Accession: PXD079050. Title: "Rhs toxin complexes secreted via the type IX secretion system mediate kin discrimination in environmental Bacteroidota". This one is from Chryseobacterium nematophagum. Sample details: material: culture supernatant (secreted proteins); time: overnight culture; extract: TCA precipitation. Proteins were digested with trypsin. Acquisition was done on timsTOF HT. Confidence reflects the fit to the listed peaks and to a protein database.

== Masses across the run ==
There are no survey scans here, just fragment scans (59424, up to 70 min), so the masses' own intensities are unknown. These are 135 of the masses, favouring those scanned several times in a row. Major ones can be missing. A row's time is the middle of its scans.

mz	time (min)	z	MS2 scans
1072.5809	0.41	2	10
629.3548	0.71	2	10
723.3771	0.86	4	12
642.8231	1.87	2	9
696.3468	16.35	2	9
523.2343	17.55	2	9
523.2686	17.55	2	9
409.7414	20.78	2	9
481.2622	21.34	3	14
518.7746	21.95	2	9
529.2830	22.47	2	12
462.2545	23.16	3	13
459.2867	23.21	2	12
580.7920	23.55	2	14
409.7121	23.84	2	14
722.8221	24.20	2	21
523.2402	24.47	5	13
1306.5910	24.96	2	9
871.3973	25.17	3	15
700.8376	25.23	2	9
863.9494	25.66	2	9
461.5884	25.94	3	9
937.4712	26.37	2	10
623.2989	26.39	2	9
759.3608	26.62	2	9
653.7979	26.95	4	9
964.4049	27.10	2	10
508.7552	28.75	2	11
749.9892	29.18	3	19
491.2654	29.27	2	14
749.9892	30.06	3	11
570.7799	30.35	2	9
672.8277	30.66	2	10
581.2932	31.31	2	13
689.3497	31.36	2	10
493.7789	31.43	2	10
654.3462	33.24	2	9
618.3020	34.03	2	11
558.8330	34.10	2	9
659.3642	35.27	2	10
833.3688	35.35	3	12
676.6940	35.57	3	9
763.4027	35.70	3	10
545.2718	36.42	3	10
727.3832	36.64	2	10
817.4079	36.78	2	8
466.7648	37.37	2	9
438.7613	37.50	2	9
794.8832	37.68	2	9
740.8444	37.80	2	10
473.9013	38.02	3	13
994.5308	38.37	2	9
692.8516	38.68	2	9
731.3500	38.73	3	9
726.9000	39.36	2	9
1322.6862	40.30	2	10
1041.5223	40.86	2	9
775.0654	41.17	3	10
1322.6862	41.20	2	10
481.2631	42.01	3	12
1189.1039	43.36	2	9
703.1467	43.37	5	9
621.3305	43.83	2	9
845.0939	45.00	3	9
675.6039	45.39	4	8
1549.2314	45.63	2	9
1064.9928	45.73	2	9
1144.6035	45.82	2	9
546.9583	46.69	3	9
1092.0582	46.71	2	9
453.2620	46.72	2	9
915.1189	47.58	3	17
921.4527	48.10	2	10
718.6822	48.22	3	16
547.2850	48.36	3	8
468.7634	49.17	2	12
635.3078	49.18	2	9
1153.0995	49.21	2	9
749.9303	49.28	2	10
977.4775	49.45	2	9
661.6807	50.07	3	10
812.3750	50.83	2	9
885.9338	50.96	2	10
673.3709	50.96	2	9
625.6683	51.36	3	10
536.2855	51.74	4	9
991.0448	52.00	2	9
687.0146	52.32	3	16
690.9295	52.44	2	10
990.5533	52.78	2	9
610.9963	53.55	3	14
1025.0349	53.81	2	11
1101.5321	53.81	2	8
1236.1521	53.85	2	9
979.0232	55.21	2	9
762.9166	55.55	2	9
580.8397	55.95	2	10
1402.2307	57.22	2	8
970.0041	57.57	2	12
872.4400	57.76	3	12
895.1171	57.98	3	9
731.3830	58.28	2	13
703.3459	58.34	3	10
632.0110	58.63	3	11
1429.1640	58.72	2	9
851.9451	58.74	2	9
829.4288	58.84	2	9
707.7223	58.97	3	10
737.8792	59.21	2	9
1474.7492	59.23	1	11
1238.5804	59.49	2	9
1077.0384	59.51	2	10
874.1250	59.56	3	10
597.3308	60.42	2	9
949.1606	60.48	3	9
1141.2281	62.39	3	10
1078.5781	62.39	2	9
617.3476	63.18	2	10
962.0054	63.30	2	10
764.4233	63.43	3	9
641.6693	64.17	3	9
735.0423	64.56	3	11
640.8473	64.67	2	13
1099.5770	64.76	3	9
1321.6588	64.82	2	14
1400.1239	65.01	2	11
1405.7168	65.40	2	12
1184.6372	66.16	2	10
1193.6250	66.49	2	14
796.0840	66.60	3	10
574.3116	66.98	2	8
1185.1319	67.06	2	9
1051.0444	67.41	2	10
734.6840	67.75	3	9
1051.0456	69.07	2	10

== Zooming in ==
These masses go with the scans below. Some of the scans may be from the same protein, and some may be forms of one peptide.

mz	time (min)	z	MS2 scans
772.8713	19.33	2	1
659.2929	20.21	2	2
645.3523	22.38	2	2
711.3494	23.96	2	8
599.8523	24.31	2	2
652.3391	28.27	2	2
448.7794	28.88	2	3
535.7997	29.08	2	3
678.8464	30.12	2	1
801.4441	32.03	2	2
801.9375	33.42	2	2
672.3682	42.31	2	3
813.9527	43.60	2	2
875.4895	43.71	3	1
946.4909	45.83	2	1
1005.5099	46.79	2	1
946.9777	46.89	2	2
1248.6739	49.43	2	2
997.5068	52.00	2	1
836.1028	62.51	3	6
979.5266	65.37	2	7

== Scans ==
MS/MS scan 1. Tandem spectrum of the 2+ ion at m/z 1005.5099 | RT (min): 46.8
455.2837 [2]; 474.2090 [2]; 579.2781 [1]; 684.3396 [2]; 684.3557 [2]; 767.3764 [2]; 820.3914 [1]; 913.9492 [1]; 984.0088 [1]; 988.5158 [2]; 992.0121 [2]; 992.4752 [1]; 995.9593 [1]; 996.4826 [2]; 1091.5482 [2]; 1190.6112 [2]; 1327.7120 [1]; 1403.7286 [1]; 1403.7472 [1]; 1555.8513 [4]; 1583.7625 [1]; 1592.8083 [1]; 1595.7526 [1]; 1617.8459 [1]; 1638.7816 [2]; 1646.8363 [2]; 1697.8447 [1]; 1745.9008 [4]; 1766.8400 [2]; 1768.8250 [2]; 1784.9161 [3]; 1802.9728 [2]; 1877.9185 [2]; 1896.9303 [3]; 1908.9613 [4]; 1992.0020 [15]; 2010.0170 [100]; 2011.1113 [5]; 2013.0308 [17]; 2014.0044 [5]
Proposed peptide: YGSDAIGGVVVM[Oxidation]EPEVFPK (prob. 90%)
Peak labels: 996.4826 -> precursor-H2O 2+, 1766.8400 -> b17, 1190.6112 -> y10, 1091.5482 -> y9, 1403.7286 -> y13, 992.4752 -> y8, 820.3914 -> b9

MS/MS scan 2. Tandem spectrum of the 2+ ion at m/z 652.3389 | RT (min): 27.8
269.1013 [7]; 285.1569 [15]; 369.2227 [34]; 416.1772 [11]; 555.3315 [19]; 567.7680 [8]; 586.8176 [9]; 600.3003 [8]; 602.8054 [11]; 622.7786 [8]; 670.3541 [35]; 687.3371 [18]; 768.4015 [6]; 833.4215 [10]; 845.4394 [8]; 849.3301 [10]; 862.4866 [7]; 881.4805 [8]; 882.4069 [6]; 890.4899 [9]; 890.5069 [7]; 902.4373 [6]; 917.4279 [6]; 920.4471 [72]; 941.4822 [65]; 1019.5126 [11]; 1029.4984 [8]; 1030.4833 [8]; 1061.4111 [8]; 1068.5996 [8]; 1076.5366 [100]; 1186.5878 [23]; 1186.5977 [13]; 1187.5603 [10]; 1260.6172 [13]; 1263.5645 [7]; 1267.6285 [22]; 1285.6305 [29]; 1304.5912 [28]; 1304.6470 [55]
Proposed peptide: VQGVSYDSVPPR (prob. 99%)
Peak labels: 1076.5366 -> y10, 920.4471 -> y8, 670.3541 -> y6, 369.2227 -> y3, 1186.5878 -> y11-H2O, 555.3315 -> y5, 285.1569 -> b3, 1019.5126 -> y9, 602.8054 -> y11 2+, 833.4215 -> y7, 1187.5603 -> y11-NH3, 917.4279 -> b9-H2O, 902.4373 -> y8-H2O

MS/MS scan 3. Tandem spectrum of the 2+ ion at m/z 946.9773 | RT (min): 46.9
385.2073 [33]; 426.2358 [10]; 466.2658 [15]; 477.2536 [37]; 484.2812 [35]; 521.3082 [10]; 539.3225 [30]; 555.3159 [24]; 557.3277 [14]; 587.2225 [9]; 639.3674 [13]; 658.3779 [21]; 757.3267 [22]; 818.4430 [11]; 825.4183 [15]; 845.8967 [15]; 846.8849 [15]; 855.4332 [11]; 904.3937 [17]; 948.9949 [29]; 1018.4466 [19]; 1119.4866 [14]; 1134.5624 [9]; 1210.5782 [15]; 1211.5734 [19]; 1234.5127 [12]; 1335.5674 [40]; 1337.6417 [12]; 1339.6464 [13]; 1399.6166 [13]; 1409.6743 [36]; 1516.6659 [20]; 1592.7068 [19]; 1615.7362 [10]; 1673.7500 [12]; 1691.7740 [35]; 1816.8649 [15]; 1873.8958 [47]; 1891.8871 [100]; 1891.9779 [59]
Proposed peptide: EIAAVAQN[Deamidated]GGYDLILC[Carbamidomethyl]GK (prob. 85%); alternatively something unlisted (prob. 15%)
Peak labels: 477.2536 -> y4, 1409.6743 -> y13, 484.2812 -> b5, 385.2073 -> b4, 555.3159 -> b6, 1211.5734 -> y11 M+1, 466.2658 -> b5-H2O, 1210.5782 -> y11, 818.4430 -> y7, 855.4332 -> b9

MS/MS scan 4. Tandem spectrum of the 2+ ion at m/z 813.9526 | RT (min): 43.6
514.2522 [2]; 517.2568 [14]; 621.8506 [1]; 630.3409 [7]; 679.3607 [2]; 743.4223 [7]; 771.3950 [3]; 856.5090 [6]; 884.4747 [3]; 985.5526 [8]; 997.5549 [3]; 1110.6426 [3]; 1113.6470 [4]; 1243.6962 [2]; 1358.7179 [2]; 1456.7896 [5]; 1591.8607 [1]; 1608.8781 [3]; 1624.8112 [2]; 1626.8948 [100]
Proposed peptide: GLVDEKELIIPNMR (prob. 99%)
Peak labels: 1626.8948 -> precursor, 517.2568 -> y4, 985.5526 -> y8, 743.4223 -> y6, 630.3409 -> y5, 856.5090 -> y7, 1456.7896 -> y12, 1113.6470 -> y9, 771.3950 -> b7, 1110.6426 -> b10, 884.4747 -> b8, 997.5549 -> b9, 679.3607 -> y11 2+, 514.2522 -> b5, 621.8506 -> y10 2+

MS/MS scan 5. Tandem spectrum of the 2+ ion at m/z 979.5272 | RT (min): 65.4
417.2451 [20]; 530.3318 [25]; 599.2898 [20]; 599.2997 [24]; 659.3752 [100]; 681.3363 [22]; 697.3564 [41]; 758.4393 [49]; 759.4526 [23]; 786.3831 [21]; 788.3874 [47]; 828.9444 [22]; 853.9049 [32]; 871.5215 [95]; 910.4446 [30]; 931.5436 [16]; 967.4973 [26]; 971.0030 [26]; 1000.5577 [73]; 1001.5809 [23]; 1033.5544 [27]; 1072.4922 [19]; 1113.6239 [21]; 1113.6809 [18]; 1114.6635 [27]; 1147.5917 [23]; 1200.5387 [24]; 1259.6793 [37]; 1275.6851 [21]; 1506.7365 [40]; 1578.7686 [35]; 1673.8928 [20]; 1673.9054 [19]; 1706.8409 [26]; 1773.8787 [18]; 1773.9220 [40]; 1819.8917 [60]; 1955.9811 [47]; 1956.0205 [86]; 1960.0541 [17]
Proposed peptide: NGIQWVINPLDEFALTK (prob. 90%)
Peak labels: 1033.5544 -> y9, 971.0030 -> precursor-NH3 2+, 1147.5917 -> y10, 828.9444 -> y14-NH3 2+, 681.3363 -> b6-NH3, 599.2898 -> b5, 1673.8928 -> y14
Further peaks fit a co-eluting peptide: IVVFMNKVDMVDDAELLELVELELR/3 at m/z 978.19, with 417.2451 -> y3, 530.3318 -> y4, 659.3752 -> y5, 758.4393 -> y6, 871.5215 -> y7, 931.5436 -> b8, 1506.7365 -> b13, 1819.8917 -> b16

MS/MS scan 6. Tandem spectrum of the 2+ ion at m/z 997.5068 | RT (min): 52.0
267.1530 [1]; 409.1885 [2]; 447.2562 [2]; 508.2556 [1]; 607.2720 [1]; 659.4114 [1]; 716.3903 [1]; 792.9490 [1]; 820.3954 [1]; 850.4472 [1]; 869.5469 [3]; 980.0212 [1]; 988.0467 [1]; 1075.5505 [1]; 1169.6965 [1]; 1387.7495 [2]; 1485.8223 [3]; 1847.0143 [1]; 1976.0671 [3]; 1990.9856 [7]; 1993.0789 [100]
Relative to scan 1, the neutral mass is about 16.01 Da lighter. The peaks in common include that scan's b9. Shifted by that mass: scan 1's y9 to 1075.5505, y13 to 1387.7495.
Proposed peptide: YGSDAIGGVVVMEPEVFPK (prob. 60%); alternatively something unlisted (prob. 40%)
Peak labels: 1387.7495 -> y13, 607.2720 -> b6, 820.3954 -> b9, 716.3903 -> y6, 1075.5505 -> y9
Further peaks fit a co-eluting peptide: FFNVTNTGDKPLVLSNVK/2 at m/z 997.05, with 409.1885 -> b3, 447.2562 -> y4, 508.2556 -> b4, 659.4114 -> y6, 869.5469 -> y8, 1169.6965 -> y11, 1485.8223 -> y14

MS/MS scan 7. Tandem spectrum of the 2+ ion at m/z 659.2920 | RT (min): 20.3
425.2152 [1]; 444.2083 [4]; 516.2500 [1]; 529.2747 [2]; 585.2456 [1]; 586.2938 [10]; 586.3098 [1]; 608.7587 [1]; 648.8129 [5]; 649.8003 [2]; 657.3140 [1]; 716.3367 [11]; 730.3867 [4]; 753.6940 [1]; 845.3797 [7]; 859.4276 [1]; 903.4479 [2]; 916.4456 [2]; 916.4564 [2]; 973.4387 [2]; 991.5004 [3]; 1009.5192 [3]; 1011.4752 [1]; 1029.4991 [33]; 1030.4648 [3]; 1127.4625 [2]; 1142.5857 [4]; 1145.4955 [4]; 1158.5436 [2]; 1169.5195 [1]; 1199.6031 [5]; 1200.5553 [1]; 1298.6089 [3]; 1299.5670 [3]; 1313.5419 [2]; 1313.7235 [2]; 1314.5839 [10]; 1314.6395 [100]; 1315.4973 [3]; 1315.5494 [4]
Proposed peptide: TADGQEGYAYSR (prob. 90%)
Peak labels: 716.3367 -> y6, 845.3797 -> y7, 1145.4955 -> y10, 1030.4648 -> y9, 973.4387 -> y8, 425.2152 -> y3

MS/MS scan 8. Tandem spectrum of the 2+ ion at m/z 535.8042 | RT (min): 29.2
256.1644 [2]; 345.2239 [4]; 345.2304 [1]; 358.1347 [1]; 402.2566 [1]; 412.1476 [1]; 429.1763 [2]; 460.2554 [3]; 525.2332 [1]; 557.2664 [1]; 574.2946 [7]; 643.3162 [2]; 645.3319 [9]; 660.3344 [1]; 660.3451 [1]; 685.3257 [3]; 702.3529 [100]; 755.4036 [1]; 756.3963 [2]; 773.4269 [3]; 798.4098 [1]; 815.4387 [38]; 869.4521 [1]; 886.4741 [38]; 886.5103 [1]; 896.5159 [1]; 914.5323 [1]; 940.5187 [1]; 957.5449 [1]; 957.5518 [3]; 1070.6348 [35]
Proposed peptide: ALAIGANDAVR (prob. 99%)
Peak labels: 702.3529 -> y7, 886.4741 -> y9, 815.4387 -> y8, 645.3319 -> y6, 574.2946 -> y5, 345.2239 -> y3, 460.2554 -> y4, 685.3257 -> y7-NH3, 256.1644 -> b3, 869.4521 -> y9-NH3, 557.2664 -> y5-NH3, 358.1347 -> internal-GAND, 798.4098 -> y8-NH3

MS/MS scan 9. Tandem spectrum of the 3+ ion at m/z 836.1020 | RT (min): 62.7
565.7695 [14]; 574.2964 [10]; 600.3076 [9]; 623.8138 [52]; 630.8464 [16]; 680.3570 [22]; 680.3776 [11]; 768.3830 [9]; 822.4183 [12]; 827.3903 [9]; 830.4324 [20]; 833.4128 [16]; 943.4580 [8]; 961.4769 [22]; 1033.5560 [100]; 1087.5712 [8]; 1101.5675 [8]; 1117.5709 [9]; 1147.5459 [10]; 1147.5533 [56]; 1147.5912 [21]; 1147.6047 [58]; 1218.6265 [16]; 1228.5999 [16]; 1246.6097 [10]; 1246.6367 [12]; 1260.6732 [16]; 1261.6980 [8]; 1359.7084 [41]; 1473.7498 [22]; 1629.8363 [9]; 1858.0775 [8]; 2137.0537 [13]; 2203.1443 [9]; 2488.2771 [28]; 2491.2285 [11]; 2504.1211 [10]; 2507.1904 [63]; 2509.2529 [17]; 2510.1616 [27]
Compared with scan 5, this peptide measures about 548.24 Da heavier. The peaks in common include that scan's y9 and y10. Shifted by that mass: that scan's b5 to 1147.5533 (b10 here).
Proposed peptide: SAFDKNGIQWVINPLDEFALTK (prob. 90%)
Peak labels: 1033.5560 -> y9, 1147.6047 -> y10, 1147.5533 -> b10, 623.8138 -> b11 2+, 1359.7084 -> b12, 961.4769 -> b9, 680.3570 -> b12 2+, 1473.7498 -> b13, 830.4324 -> precursor-NH3 3+, 1218.6265 -> a11, 833.4128 -> b8, 1260.6732 -> y11, 1228.5999 -> b11-H2O, 630.8464 -> y11 2+, 565.7695 -> b10-NH3 2+, 680.3776 -> y12 2+, 574.2964 -> y10 2+, 1246.6097 -> b11, 943.4580 -> b9-H2O

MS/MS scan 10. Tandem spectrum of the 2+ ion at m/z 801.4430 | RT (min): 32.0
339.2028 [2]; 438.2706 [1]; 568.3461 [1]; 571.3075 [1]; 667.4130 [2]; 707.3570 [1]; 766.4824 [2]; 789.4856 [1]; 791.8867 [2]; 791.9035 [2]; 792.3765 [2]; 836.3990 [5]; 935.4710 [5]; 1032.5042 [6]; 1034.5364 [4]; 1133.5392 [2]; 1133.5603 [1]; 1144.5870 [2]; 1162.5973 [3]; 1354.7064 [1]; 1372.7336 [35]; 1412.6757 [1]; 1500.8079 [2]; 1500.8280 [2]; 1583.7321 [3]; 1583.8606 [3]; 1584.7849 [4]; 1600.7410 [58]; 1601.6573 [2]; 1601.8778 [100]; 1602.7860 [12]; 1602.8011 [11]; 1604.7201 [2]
Proposed peptide: TKPLQVVESASSEVK (prob. 99%)
Peak labels: 1601.8778 -> precursor, 1372.7336 -> y13, 935.4710 -> y9, 836.3990 -> y8, 1034.5364 -> y10, 1162.5973 -> y11, 1500.8280 -> y14, 339.2028 -> internal-PLQ, 1144.5870 -> y11-H2O, 766.4824 -> b7, 667.4130 -> b6, 438.2706 -> internal-PLQV, 568.3461 -> b5, 707.3570 -> y7

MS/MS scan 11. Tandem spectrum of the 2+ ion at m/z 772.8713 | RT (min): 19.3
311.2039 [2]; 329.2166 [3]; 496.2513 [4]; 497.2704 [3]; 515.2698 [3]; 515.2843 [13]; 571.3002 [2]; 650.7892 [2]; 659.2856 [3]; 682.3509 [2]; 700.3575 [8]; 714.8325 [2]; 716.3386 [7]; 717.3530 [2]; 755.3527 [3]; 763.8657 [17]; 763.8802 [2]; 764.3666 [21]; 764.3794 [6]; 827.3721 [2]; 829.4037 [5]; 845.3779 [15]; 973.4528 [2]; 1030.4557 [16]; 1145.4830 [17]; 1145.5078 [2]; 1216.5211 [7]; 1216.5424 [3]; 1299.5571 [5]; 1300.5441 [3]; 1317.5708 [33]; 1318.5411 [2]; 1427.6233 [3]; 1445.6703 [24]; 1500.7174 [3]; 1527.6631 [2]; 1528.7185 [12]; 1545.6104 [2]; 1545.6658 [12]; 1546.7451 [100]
Relative to scan 7, this peptide measures about 227.16 Da heavier. Shared peaks include that scan's y6, y7, y8, y9 and y10.
Proposed peptide: VKTADGQEGYAYSR (prob. 99%)
Peak labels: 1317.5708 -> y12, 1445.6703 -> y13, 764.3666 -> precursor-NH3 2+, 763.8657 -> precursor-H2O 2+, 1145.4830 -> y10, 1030.4557 -> y9, 845.3779 -> y7, 515.2843 -> b5, 700.3575 -> b7, 1216.5211 -> y11, 716.3386 -> y6, 829.4037 -> b8, 1299.5571 -> y12-H2O, 496.2513 -> y4, 659.2856 -> y12 2+, 497.2704 -> b5-H2O, 1300.5441 -> y12-NH3, 329.2166 -> b3, 827.3721 -> y7-H2O, 682.3509 -> b7-H2O, 311.2039 -> b3-H2O, 973.4528 -> y8, 714.8325 -> y13-NH3 2+

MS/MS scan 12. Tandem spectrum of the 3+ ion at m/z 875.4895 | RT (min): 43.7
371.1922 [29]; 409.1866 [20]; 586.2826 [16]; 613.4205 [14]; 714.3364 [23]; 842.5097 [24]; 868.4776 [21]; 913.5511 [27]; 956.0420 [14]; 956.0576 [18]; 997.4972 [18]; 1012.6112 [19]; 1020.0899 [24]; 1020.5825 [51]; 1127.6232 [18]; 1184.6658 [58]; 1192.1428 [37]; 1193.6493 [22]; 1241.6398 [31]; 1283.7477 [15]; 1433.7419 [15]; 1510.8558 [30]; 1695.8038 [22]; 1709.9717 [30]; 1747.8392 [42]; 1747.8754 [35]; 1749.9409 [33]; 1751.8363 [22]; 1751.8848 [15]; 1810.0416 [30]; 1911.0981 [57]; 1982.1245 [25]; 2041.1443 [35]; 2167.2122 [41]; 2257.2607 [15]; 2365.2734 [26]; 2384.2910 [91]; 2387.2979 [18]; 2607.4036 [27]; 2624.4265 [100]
Proposed peptide: LQESQGATVTVINVGDVATEPVIRK (prob. 99%)
Peak labels: 2624.4265 -> precursor, 1184.6658 -> y11, 1911.0981 -> y18, 1020.5825 -> y20 2+ M+1, 2167.2122 -> y21, 1192.1428 -> y23 2+, 1510.8558 -> y14, 1810.0416 -> y17, 371.1922 -> b3, 913.5511 -> y8, 2365.2734 -> y23-H2O, 1982.1245 -> y19, 842.5097 -> y7, 1020.0899 -> y20 2+, 714.3364 -> b7, 1012.6112 -> y9, 1127.6232 -> y10, 997.4972 -> b10-H2O, 586.2826 -> b5, 1283.7477 -> y12, 956.0420 -> y18 2+

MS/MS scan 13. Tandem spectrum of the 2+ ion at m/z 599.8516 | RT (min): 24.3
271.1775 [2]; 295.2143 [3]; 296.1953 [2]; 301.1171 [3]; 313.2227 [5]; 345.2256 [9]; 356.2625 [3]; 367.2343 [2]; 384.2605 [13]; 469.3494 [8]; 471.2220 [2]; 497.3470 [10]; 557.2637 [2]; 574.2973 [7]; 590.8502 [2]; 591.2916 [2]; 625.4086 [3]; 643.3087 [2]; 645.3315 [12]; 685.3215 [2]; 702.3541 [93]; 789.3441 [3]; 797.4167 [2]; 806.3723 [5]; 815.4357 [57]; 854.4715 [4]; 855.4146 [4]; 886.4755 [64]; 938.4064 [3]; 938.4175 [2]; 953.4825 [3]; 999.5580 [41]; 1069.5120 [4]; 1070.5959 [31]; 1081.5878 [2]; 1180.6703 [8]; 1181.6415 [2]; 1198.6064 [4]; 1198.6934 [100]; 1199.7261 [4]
Compared with scan 8, this peptide measures about 128.09 Da heavier. Shared peaks include that scan's y3, y5, y6, y7, y8 and y9. Shifted by that mass: scan 8's b3 to 384.2605 (b4 here).
Proposed peptide: KALAIGANDAVR (prob. 99%)
Peak labels: 1198.6934 -> precursor, 702.3541 -> y7, 886.4755 -> y9, 815.4357 -> y8, 999.5580 -> y10, 1070.5959 -> y11, 384.2605 -> b4, 645.3315 -> y6, 497.3470 -> b5, 345.2256 -> y3, 469.3494 -> a5, 574.2973 -> y5, 313.2227 -> b3, 854.4715 -> b9, 295.2143 -> b3-H2O, 301.1171 -> internal-AND, 625.4086 -> b7, 590.8502 -> precursor-H2O 2+, 367.2343 -> b4-NH3, 296.1953 -> b3-NH3, 557.2637 -> y5-NH3, 685.3215 -> y7-NH3, 797.4167 -> y8-H2O

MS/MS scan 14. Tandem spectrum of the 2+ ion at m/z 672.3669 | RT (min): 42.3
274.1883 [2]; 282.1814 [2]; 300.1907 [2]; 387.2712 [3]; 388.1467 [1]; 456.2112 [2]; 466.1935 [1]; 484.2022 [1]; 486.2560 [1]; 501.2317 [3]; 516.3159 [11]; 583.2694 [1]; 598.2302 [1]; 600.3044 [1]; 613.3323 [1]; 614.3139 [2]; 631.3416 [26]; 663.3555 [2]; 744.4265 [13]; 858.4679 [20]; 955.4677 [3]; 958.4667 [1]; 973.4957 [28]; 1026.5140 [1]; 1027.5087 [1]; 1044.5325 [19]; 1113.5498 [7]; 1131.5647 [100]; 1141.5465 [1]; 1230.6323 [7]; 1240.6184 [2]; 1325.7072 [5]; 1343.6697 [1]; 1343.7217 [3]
Proposed peptide: LVSADNLDELVR (prob. 99%)
Peak labels: 1131.5647 -> y10, 973.4957 -> y8, 631.3416 -> y5, 858.4679 -> y7, 1044.5325 -> y9, 744.4265 -> y6, 516.3159 -> y4, 1230.6323 -> y11, 1113.5498 -> y10-H2O, 1343.7217 -> precursor, 387.2712 -> y3, 663.3555 -> precursor-H2O 2+, 300.1907 -> b3, 274.1883 -> y2, 614.3139 -> y5-NH3, 282.1814 -> b3-H2O, 583.2694 -> b6-NH3, 486.2560 -> b5, 1027.5087 -> y9-NH3, 1026.5140 -> y9-H2O, 388.1467 -> internal-SADN, 600.3044 -> b6, 613.3323 -> y5-H2O

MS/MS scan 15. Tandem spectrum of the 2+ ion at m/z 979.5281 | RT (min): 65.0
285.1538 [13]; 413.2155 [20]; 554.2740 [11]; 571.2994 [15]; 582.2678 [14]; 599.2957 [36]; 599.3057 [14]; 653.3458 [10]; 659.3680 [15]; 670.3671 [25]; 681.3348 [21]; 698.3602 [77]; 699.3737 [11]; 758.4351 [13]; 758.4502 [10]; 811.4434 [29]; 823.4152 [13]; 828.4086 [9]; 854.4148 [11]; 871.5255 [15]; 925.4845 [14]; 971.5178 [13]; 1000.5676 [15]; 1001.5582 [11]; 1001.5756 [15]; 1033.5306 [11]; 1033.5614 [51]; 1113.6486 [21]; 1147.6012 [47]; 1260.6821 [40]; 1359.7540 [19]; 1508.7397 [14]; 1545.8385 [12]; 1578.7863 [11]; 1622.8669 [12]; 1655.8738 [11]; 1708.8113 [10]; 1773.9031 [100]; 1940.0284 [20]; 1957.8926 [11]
The same precursor as scan 5 and at about the same time. The peaks in common include scan 5's b5, y9 and y10.
Proposed peptide: NGIQWVINPLDEFALTK (prob. 90%)
Peak labels: 698.3602 -> b6, 1033.5614 -> y9, 1147.6012 -> y10, 1260.6821 -> y11, 599.2957 -> b5, 811.4434 -> b7, 670.3671 -> a6, 681.3348 -> b6-NH3, 413.2155 -> b4, 1359.7540 -> y12, 571.2994 -> a5, 582.2678 -> b5-NH3, 925.4845 -> b8, 1508.7397 -> b13-H2O, 823.4152 -> y7, 285.1538 -> b3, 1545.8385 -> y13, 1655.8738 -> y14-H2O
Further peaks fit a co-eluting peptide: IVVFMNKVDMVDDAELLELVELELR/3 at m/z 978.19, with 659.3680 -> y5, 871.5255 -> y7, 1000.5676 -> y8, 1113.6486 -> y9

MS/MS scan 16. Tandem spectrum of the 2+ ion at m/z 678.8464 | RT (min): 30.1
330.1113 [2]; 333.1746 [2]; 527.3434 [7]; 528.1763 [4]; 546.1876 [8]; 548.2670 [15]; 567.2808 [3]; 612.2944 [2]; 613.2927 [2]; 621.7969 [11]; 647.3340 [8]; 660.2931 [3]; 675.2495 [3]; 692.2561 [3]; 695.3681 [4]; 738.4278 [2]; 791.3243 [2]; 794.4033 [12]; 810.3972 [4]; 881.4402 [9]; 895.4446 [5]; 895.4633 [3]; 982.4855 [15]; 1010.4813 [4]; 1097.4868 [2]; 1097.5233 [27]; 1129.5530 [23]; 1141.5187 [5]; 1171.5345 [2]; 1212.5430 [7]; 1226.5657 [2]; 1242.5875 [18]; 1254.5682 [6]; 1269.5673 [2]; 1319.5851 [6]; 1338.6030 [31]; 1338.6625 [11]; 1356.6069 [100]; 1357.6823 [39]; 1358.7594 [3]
Proposed peptide: INFTADKSAFDK (prob. 99%)
Peak labels: 1129.5530 -> y10, 982.4855 -> y9, 548.2670 -> b10 2+, 881.4402 -> y8, 695.3681 -> y6, 810.3972 -> y7, 567.2808 -> y5, 613.2927 -> y11-H2O 2+, 1226.5657 -> y11-NH3
Further peaks fit a co-eluting peptide: QSMDTFVSQADK/2 at m/z 678.81, with 333.1746 -> y3, 647.3340 -> y6, 794.4033 -> y7, 1010.4813 -> y9, 1141.5187 -> y10

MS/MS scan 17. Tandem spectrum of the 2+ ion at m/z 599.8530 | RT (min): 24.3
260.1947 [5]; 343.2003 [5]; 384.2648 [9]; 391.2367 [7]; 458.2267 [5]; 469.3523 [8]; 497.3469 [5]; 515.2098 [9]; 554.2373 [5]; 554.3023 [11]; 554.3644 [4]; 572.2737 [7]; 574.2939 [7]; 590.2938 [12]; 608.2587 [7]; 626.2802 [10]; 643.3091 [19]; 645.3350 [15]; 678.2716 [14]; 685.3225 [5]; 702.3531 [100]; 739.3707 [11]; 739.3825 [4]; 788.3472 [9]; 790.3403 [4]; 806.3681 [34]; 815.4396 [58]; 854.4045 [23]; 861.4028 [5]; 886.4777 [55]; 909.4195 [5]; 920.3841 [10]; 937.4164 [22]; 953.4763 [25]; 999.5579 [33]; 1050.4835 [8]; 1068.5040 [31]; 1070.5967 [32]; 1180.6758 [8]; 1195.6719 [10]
The same precursor as scan 13 and at about the same time. Recurring here: scan 13's b5, y5, y6, y7, y8, y9, y10 and y11.
Proposed peptide: KALAIGANDAVR (prob. 99%)
Peak labels: 702.3531 -> y7, 815.4396 -> y8, 886.4777 -> y9, 999.5579 -> y10, 1070.5967 -> y11, 645.3350 -> y6, 384.2648 -> b4, 469.3523 -> a5, 574.2939 -> y5, 685.3225 -> y7-NH3, 497.3469 -> b5, 554.3644 -> b6
Further peaks fit a co-eluting peptide: KDVDNAYMIK/2 at m/z 598.80, with 343.2003 -> b3, 391.2367 -> y3, 458.2267 -> b4, 554.3023 -> y4, 643.3091 -> b6, 739.3825 -> y6, 806.3681 -> b7, 854.4045 -> y7, 937.4164 -> b8, 953.4763 -> y8, 1068.5040 -> y9

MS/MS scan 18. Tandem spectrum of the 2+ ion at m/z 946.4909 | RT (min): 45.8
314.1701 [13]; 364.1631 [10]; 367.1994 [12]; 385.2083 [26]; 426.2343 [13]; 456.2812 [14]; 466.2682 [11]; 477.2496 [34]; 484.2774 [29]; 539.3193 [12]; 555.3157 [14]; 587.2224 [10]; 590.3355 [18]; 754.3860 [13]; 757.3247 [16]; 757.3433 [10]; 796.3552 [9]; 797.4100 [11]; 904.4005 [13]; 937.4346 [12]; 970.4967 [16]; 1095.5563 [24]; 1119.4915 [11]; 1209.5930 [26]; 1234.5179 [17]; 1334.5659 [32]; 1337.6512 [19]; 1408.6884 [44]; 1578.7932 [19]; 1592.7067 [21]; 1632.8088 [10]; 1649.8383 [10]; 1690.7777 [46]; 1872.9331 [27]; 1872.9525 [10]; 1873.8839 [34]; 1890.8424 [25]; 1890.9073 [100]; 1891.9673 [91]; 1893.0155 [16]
Compared with scan 3, the neutral mass is about 0.97 Da lighter. The peaks in common include that scan's b4, b5, b6 and y4. Shifted by that mass: scan 3's y11 to 1209.5930, y13 to 1408.6884.
Proposed peptide: EIAAVAQNGGYDLILC[Carbamidomethyl]GK (prob. 99%)
Peak labels: 1891.9673 -> precursor, 1408.6884 -> y13, 477.2496 -> y4, 484.2774 -> b5, 385.2083 -> b4, 1209.5930 -> y11, 1095.5563 -> y10, 1578.7932 -> y15, 1337.6512 -> y12, 590.3355 -> y5, 456.2812 -> a5, 555.3157 -> b6, 314.1701 -> b3, 754.3860 -> y14 2+, 367.1994 -> b4-H2O, 797.4100 -> b8, 466.2682 -> b5-H2O, 1632.8088 -> y16-NH3, 364.1631 -> y3, 1649.8383 -> y16

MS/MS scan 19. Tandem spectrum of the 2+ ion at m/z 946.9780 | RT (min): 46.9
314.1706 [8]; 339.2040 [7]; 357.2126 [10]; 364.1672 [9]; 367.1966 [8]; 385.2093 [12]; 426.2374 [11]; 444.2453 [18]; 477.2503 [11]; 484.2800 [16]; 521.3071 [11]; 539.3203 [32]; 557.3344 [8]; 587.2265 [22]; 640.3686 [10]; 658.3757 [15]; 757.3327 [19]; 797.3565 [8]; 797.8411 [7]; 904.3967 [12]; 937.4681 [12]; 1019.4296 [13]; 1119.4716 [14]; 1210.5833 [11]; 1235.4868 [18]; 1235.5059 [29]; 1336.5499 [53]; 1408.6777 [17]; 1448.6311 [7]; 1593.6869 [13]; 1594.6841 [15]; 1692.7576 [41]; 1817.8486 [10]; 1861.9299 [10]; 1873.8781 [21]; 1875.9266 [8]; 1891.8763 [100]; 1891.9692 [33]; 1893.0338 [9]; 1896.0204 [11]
Same precursor as scan 3 and at about the same time. Shared peaks include scan 3's b4, b5, y4 and y11.
Proposed peptide: EIAAVAQN[Deamidated]GGYDLILC[Carbamidomethyl]GK (prob. 85%); alternatively something unlisted (prob. 15%)
Peak labels: 484.2800 -> b5, 385.2093 -> b4, 1210.5833 -> y11, 477.2503 -> y4, 357.2126 -> a4, 364.1672 -> y3, 314.1706 -> b3, 367.1966 -> b4-H2O

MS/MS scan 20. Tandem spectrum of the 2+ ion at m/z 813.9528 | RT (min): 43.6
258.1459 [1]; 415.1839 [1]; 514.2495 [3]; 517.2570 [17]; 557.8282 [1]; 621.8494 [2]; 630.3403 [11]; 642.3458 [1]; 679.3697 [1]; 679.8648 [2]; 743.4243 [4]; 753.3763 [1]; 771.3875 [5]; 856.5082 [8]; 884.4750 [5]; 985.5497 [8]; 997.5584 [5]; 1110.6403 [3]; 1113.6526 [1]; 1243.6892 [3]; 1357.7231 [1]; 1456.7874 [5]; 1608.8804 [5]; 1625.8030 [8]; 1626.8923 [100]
Same precursor as scan 4 and at about the same time. Recurring here: that scan's y5, y6, y7, y8, y9, y10 2+, y11 2+ and y12.
Proposed peptide: GLVDEKELIIPNMR (prob. 99%)
Peak labels: 1626.8923 -> precursor, 517.2570 -> y4, 630.3403 -> y5, 856.5082 -> y7, 985.5497 -> y8, 997.5584 -> b9, 771.3875 -> b7, 884.4750 -> b8, 1456.7874 -> y12, 743.4243 -> y6, 1110.6403 -> b10, 514.2495 -> b5, 621.8494 -> y10 2+, 1113.6526 -> y9, 753.3763 -> b7-H2O, 1357.7231 -> y11, 679.3697 -> y11 2+, 258.1459 -> internal-EK, 642.3458 -> b6

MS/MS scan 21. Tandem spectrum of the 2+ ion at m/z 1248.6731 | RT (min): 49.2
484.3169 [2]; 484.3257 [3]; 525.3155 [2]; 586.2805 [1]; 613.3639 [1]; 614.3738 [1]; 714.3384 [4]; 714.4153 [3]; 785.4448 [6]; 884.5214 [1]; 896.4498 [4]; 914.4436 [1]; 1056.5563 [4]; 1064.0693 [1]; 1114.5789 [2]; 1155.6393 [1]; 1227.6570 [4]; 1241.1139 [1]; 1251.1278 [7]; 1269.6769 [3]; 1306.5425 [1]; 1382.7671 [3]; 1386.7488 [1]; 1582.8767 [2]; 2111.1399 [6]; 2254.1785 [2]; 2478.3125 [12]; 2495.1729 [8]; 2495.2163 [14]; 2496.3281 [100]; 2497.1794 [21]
Relative to scan 12, the neutral mass is about 128.12 Da lighter. Shared peaks include scan 12's b5 and b7. Moved by the same mass: scan 12's y8 to 785.4448 (y7 here), y11 to 1056.5563 (y10 here), y12 to 1155.6393 (y11 here), y14 to 1382.7671 (y13 here).
Proposed peptide: LQESQGATVTVINVGDVATEPVIR (prob. 99%)
Peak labels: 2496.3281 -> precursor, 785.4448 -> y7, 1056.5563 -> y10, 714.3384 -> b7, 896.4498 -> b9-H2O, 1227.6570 -> b12, 1269.6769 -> y12, 484.3257 -> y4, 1382.7671 -> y13, 714.4153 -> y6, 1114.5789 -> b11, 1582.8767 -> y15, 914.4436 -> b9, 884.5214 -> y8, 613.3639 -> y5, 586.2805 -> b5, 1155.6393 -> y11

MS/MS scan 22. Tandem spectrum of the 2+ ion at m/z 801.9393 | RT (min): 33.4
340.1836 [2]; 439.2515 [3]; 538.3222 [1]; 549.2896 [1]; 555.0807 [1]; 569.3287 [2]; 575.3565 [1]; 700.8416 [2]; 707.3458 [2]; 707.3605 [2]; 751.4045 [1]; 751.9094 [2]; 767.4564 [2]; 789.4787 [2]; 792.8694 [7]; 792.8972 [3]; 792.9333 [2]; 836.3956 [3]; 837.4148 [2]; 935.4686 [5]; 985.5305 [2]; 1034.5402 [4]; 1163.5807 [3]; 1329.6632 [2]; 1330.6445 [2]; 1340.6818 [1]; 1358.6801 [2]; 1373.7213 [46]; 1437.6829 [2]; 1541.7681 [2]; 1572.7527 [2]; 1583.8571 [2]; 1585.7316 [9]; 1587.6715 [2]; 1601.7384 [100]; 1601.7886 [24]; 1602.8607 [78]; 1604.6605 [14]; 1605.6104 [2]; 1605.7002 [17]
Relative to scan 10, this peptide measures about 0.99 Da heavier. The peaks in common include scan 10's y7, y8, y9 and y10. Shifted by that mass: scan 10's b5 to 569.3287, y11 to 1163.5807, y13 to 1373.7213.
Proposed peptide: TKPLQ[Deamidated]VVESASSEVK (prob. 99%)
Peak labels: 1602.8607 -> precursor, 1373.7213 -> y13, 935.4686 -> y9, 1034.5402 -> y10, 1163.5807 -> y11, 836.3956 -> y8, 792.9333 -> precursor-H2O 2+, 569.3287 -> b5, 707.3605 -> y7, 751.9094 -> y14 2+ M+1, 767.4564 -> b7, 549.2896 -> y5, 538.3222 -> internal-PLQ[Deamidated]VV, 1340.6818 -> b13-NH3, 751.4045 -> y14 2+

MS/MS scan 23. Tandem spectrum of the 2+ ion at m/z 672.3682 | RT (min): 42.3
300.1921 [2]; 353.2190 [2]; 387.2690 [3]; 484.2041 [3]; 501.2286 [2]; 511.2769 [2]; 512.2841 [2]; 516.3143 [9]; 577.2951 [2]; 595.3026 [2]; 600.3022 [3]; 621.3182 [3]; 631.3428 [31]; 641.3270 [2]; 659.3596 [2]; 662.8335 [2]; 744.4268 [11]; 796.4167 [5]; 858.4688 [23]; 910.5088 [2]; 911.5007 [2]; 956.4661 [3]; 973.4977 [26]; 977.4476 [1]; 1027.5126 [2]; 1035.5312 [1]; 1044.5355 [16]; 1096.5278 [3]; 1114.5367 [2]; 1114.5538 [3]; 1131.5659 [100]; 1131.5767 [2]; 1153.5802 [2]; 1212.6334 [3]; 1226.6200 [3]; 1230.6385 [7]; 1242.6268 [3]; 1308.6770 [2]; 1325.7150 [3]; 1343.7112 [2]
Same precursor as scan 14 and at about the same time. Shared peaks include scan 14's y4, y5, y6, y7, y8, y9, y10 and y11.
Proposed peptide: LVSADNLDELVR (prob. 99%)
Peak labels: 1131.5659 -> y10, 631.3428 -> y5, 973.4977 -> y8, 858.4688 -> y7, 1044.5355 -> y9, 744.4268 -> y6, 516.3143 -> y4, 1230.6385 -> y11, 956.4661 -> y8-NH3, 600.3022 -> b6, 1212.6334 -> y11-H2O, 387.2690 -> y3, 300.1921 -> b3, 1343.7112 -> precursor, 1114.5367 -> y10-NH3, 353.2190 -> b4-H2O, 1027.5126 -> y9-NH3

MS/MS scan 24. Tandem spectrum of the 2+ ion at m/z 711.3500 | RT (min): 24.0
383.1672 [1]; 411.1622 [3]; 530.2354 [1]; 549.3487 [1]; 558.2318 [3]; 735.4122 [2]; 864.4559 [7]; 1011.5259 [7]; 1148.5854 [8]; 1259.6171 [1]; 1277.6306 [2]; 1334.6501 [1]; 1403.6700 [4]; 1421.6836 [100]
Proposed peptide: SLQDNADIKDFR (prob. 60%); alternatively something unlisted (prob. 40%)
Peak labels: 864.4559 -> y7, 1334.6501 -> y11

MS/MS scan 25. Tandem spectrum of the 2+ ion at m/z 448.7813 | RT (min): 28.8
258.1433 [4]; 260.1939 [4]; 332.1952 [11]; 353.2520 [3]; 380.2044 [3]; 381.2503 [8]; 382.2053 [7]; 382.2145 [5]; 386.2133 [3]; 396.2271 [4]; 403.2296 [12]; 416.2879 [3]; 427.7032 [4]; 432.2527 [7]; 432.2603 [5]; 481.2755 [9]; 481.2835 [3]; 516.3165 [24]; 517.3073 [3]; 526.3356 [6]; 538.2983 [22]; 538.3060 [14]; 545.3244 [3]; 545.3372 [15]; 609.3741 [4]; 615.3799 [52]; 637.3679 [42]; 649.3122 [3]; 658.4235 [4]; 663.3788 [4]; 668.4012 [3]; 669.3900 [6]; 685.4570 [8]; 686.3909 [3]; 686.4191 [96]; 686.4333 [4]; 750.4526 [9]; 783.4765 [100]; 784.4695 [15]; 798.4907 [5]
Proposed peptide: LPAVIAGQK (prob. 99%)
Peak labels: 783.4765 -> y8, 686.4191 -> y7, 615.3799 -> y6, 516.3165 -> y5, 403.2296 -> y4, 332.1952 -> y3, 750.4526 -> b8, 381.2503 -> b4, 669.3900 -> y7-NH3, 258.1433 -> y2-NH3

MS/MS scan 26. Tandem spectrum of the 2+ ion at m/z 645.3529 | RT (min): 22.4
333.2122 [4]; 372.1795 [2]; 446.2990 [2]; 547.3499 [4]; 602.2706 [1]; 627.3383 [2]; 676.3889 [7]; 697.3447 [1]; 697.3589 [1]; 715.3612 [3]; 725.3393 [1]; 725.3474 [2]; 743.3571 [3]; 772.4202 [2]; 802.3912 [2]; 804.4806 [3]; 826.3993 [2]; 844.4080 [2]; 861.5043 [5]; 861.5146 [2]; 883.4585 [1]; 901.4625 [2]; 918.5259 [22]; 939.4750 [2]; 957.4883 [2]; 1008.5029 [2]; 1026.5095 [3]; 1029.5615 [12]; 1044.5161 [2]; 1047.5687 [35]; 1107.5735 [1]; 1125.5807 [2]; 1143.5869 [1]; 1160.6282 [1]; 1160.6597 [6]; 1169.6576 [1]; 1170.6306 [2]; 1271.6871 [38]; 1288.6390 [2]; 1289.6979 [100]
Proposed peptide: EIEGGKETISVK (prob. 99%)
Peak labels: 1289.6979 -> precursor, 1047.5687 -> y10, 918.5259 -> y9, 1029.5615 -> y10-H2O, 676.3889 -> y6, 1160.6597 -> y11, 861.5043 -> y8, 333.2122 -> y3, 547.3499 -> y5, 804.4806 -> y7, 1026.5095 -> b10-H2O, 743.3571 -> b7, 715.3612 -> a7, 1125.5807 -> b11-H2O, 1044.5161 -> b10, 939.4750 -> b9-H2O, 957.4883 -> b9, 372.1795 -> b3, 446.2990 -> y4, 844.4080 -> b8, 725.3474 -> b7-H2O, 826.3993 -> b8-H2O, 1143.5869 -> b11

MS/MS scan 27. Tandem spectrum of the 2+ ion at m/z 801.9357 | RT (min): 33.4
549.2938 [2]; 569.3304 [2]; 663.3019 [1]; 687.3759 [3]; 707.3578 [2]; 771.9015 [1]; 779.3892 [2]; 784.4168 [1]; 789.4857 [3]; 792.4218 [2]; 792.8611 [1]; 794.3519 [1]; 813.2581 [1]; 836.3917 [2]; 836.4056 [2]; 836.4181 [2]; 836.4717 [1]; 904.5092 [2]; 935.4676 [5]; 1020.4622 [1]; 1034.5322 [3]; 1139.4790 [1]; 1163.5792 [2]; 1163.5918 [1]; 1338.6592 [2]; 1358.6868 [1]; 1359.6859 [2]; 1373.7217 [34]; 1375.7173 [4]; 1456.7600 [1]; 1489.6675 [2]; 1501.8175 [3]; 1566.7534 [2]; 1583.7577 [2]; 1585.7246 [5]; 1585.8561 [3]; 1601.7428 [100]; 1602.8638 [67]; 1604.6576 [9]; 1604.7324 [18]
The same precursor as scan 22 and at about the same time. The peaks in common include that scan's b5, y5, y7, y8, y9, y10, y11 and y13.
Proposed peptide: TKPLQ[Deamidated]VVESASSEVK (prob. 99%)
Peak labels: 1602.8638 -> precursor, 1373.7217 -> y13, 935.4676 -> y9, 1501.8175 -> y14, 1034.5322 -> y10, 569.3304 -> b5, 836.4056 -> y8, 1163.5792 -> y11, 707.3578 -> y7, 549.2938 -> y5, 1456.7600 -> b14

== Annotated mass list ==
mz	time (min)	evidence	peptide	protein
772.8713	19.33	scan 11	VKTADGQEGYAYSR	SH3 domain-containing protein (A0A3M7TE11)
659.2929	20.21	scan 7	TADGQEGYAYSR	SH3 domain-containing protein (A0A3M7TE11)
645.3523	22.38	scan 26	EIEGGKETISVK	Electron transfer flavoprotein subunit beta (A0A3M7TG19)
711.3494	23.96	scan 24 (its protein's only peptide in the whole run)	SLQDNADIKDFR (uncertain)	Periplasmic chaperone PpiD (A0A3M7TD75), if the peptide is right (rests on one peptide)
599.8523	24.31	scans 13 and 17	KALAIGANDAVR	Electron transfer flavoprotein subunit beta (A0A3M7TG19)
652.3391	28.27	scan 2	VQGVSYDSVPPR	Electron transfer flavoprotein subunit beta (A0A3M7TG19)
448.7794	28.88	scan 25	LPAVIAGQK	Electron transfer flavoprotein subunit beta (A0A3M7TG19)
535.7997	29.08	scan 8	ALAIGANDAVR	Electron transfer flavoprotein subunit beta (A0A3M7TG19)
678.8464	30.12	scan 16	INFTADKSAFDK	Electron transfer flavoprotein subunit beta (A0A3M7TG19)
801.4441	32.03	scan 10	TKPLQVVESASSEVK	Electron transfer flavoprotein subunit beta (A0A3M7TG19)
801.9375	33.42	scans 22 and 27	TKPLQ[Deamidated]VVESASSEVK	Electron transfer flavoprotein subunit beta (A0A3M7TG19)
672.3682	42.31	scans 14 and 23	LVSADNLDELVR	Electron transfer flavoprotein subunit beta (A0A3M7TG19)
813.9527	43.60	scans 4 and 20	GLVDEKELIIPNMR	Electron transfer flavoprotein subunit beta (A0A3M7TG19)
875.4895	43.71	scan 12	LQESQGATVTVINVGDVATEPVIRK	Electron transfer flavoprotein subunit beta (A0A3M7TG19)
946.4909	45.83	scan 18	EIAAVAQNGGYDLILC[Carbamidomethyl]GK	Electron transfer flavoprotein subunit beta (A0A3M7TG19)
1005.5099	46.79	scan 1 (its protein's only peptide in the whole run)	YGSDAIGGVVVM[Oxidation]EPEVFPK	TonB-dependent receptor (A0A3M7L916) (rests on one peptide)
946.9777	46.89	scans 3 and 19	EIAAVAQN[Deamidated]GGYDLILC[Carbamidomethyl]GK	Electron transfer flavoprotein subunit beta (A0A3M7TG19)
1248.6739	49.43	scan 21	LQESQGATVTVINVGDVATEPVIR	Electron transfer flavoprotein subunit beta (A0A3M7TG19)
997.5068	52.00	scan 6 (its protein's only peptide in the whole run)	YGSDAIGGVVVMEPEVFPK (uncertain)	TonB-dependent receptor (A0A3M7L916), if the peptide is right (rests on one peptide)
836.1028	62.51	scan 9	SAFDKNGIQWVINPLDEFALTK	Electron transfer flavoprotein subunit beta (A0A3M7TG19)
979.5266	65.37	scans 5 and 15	NGIQWVINPLDEFALTK	Electron transfer flavoprotein subunit beta (A0A3M7TG19)

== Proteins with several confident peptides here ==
- Scans 2, 3, 4, 5, 8, 9, 10, 12, 13, 14, 15, 16, 17, 18, 19, 20, 21, 22, 23, 25, 26 and 27: 14 peptides of Electron transfer flavoprotein subunit beta (D1631_11605, A0A3M7TG19). These scans cover residues 17-45, 49-84, 98-115, 156-190, 197-223 and 228-239 of its 248 residues.
- Scans 7 and 11: 2 peptides of SH3 domain-containing protein (D1631_07305, A0A3M7TE11). These scans cover residues 122-135 of its 139 residues.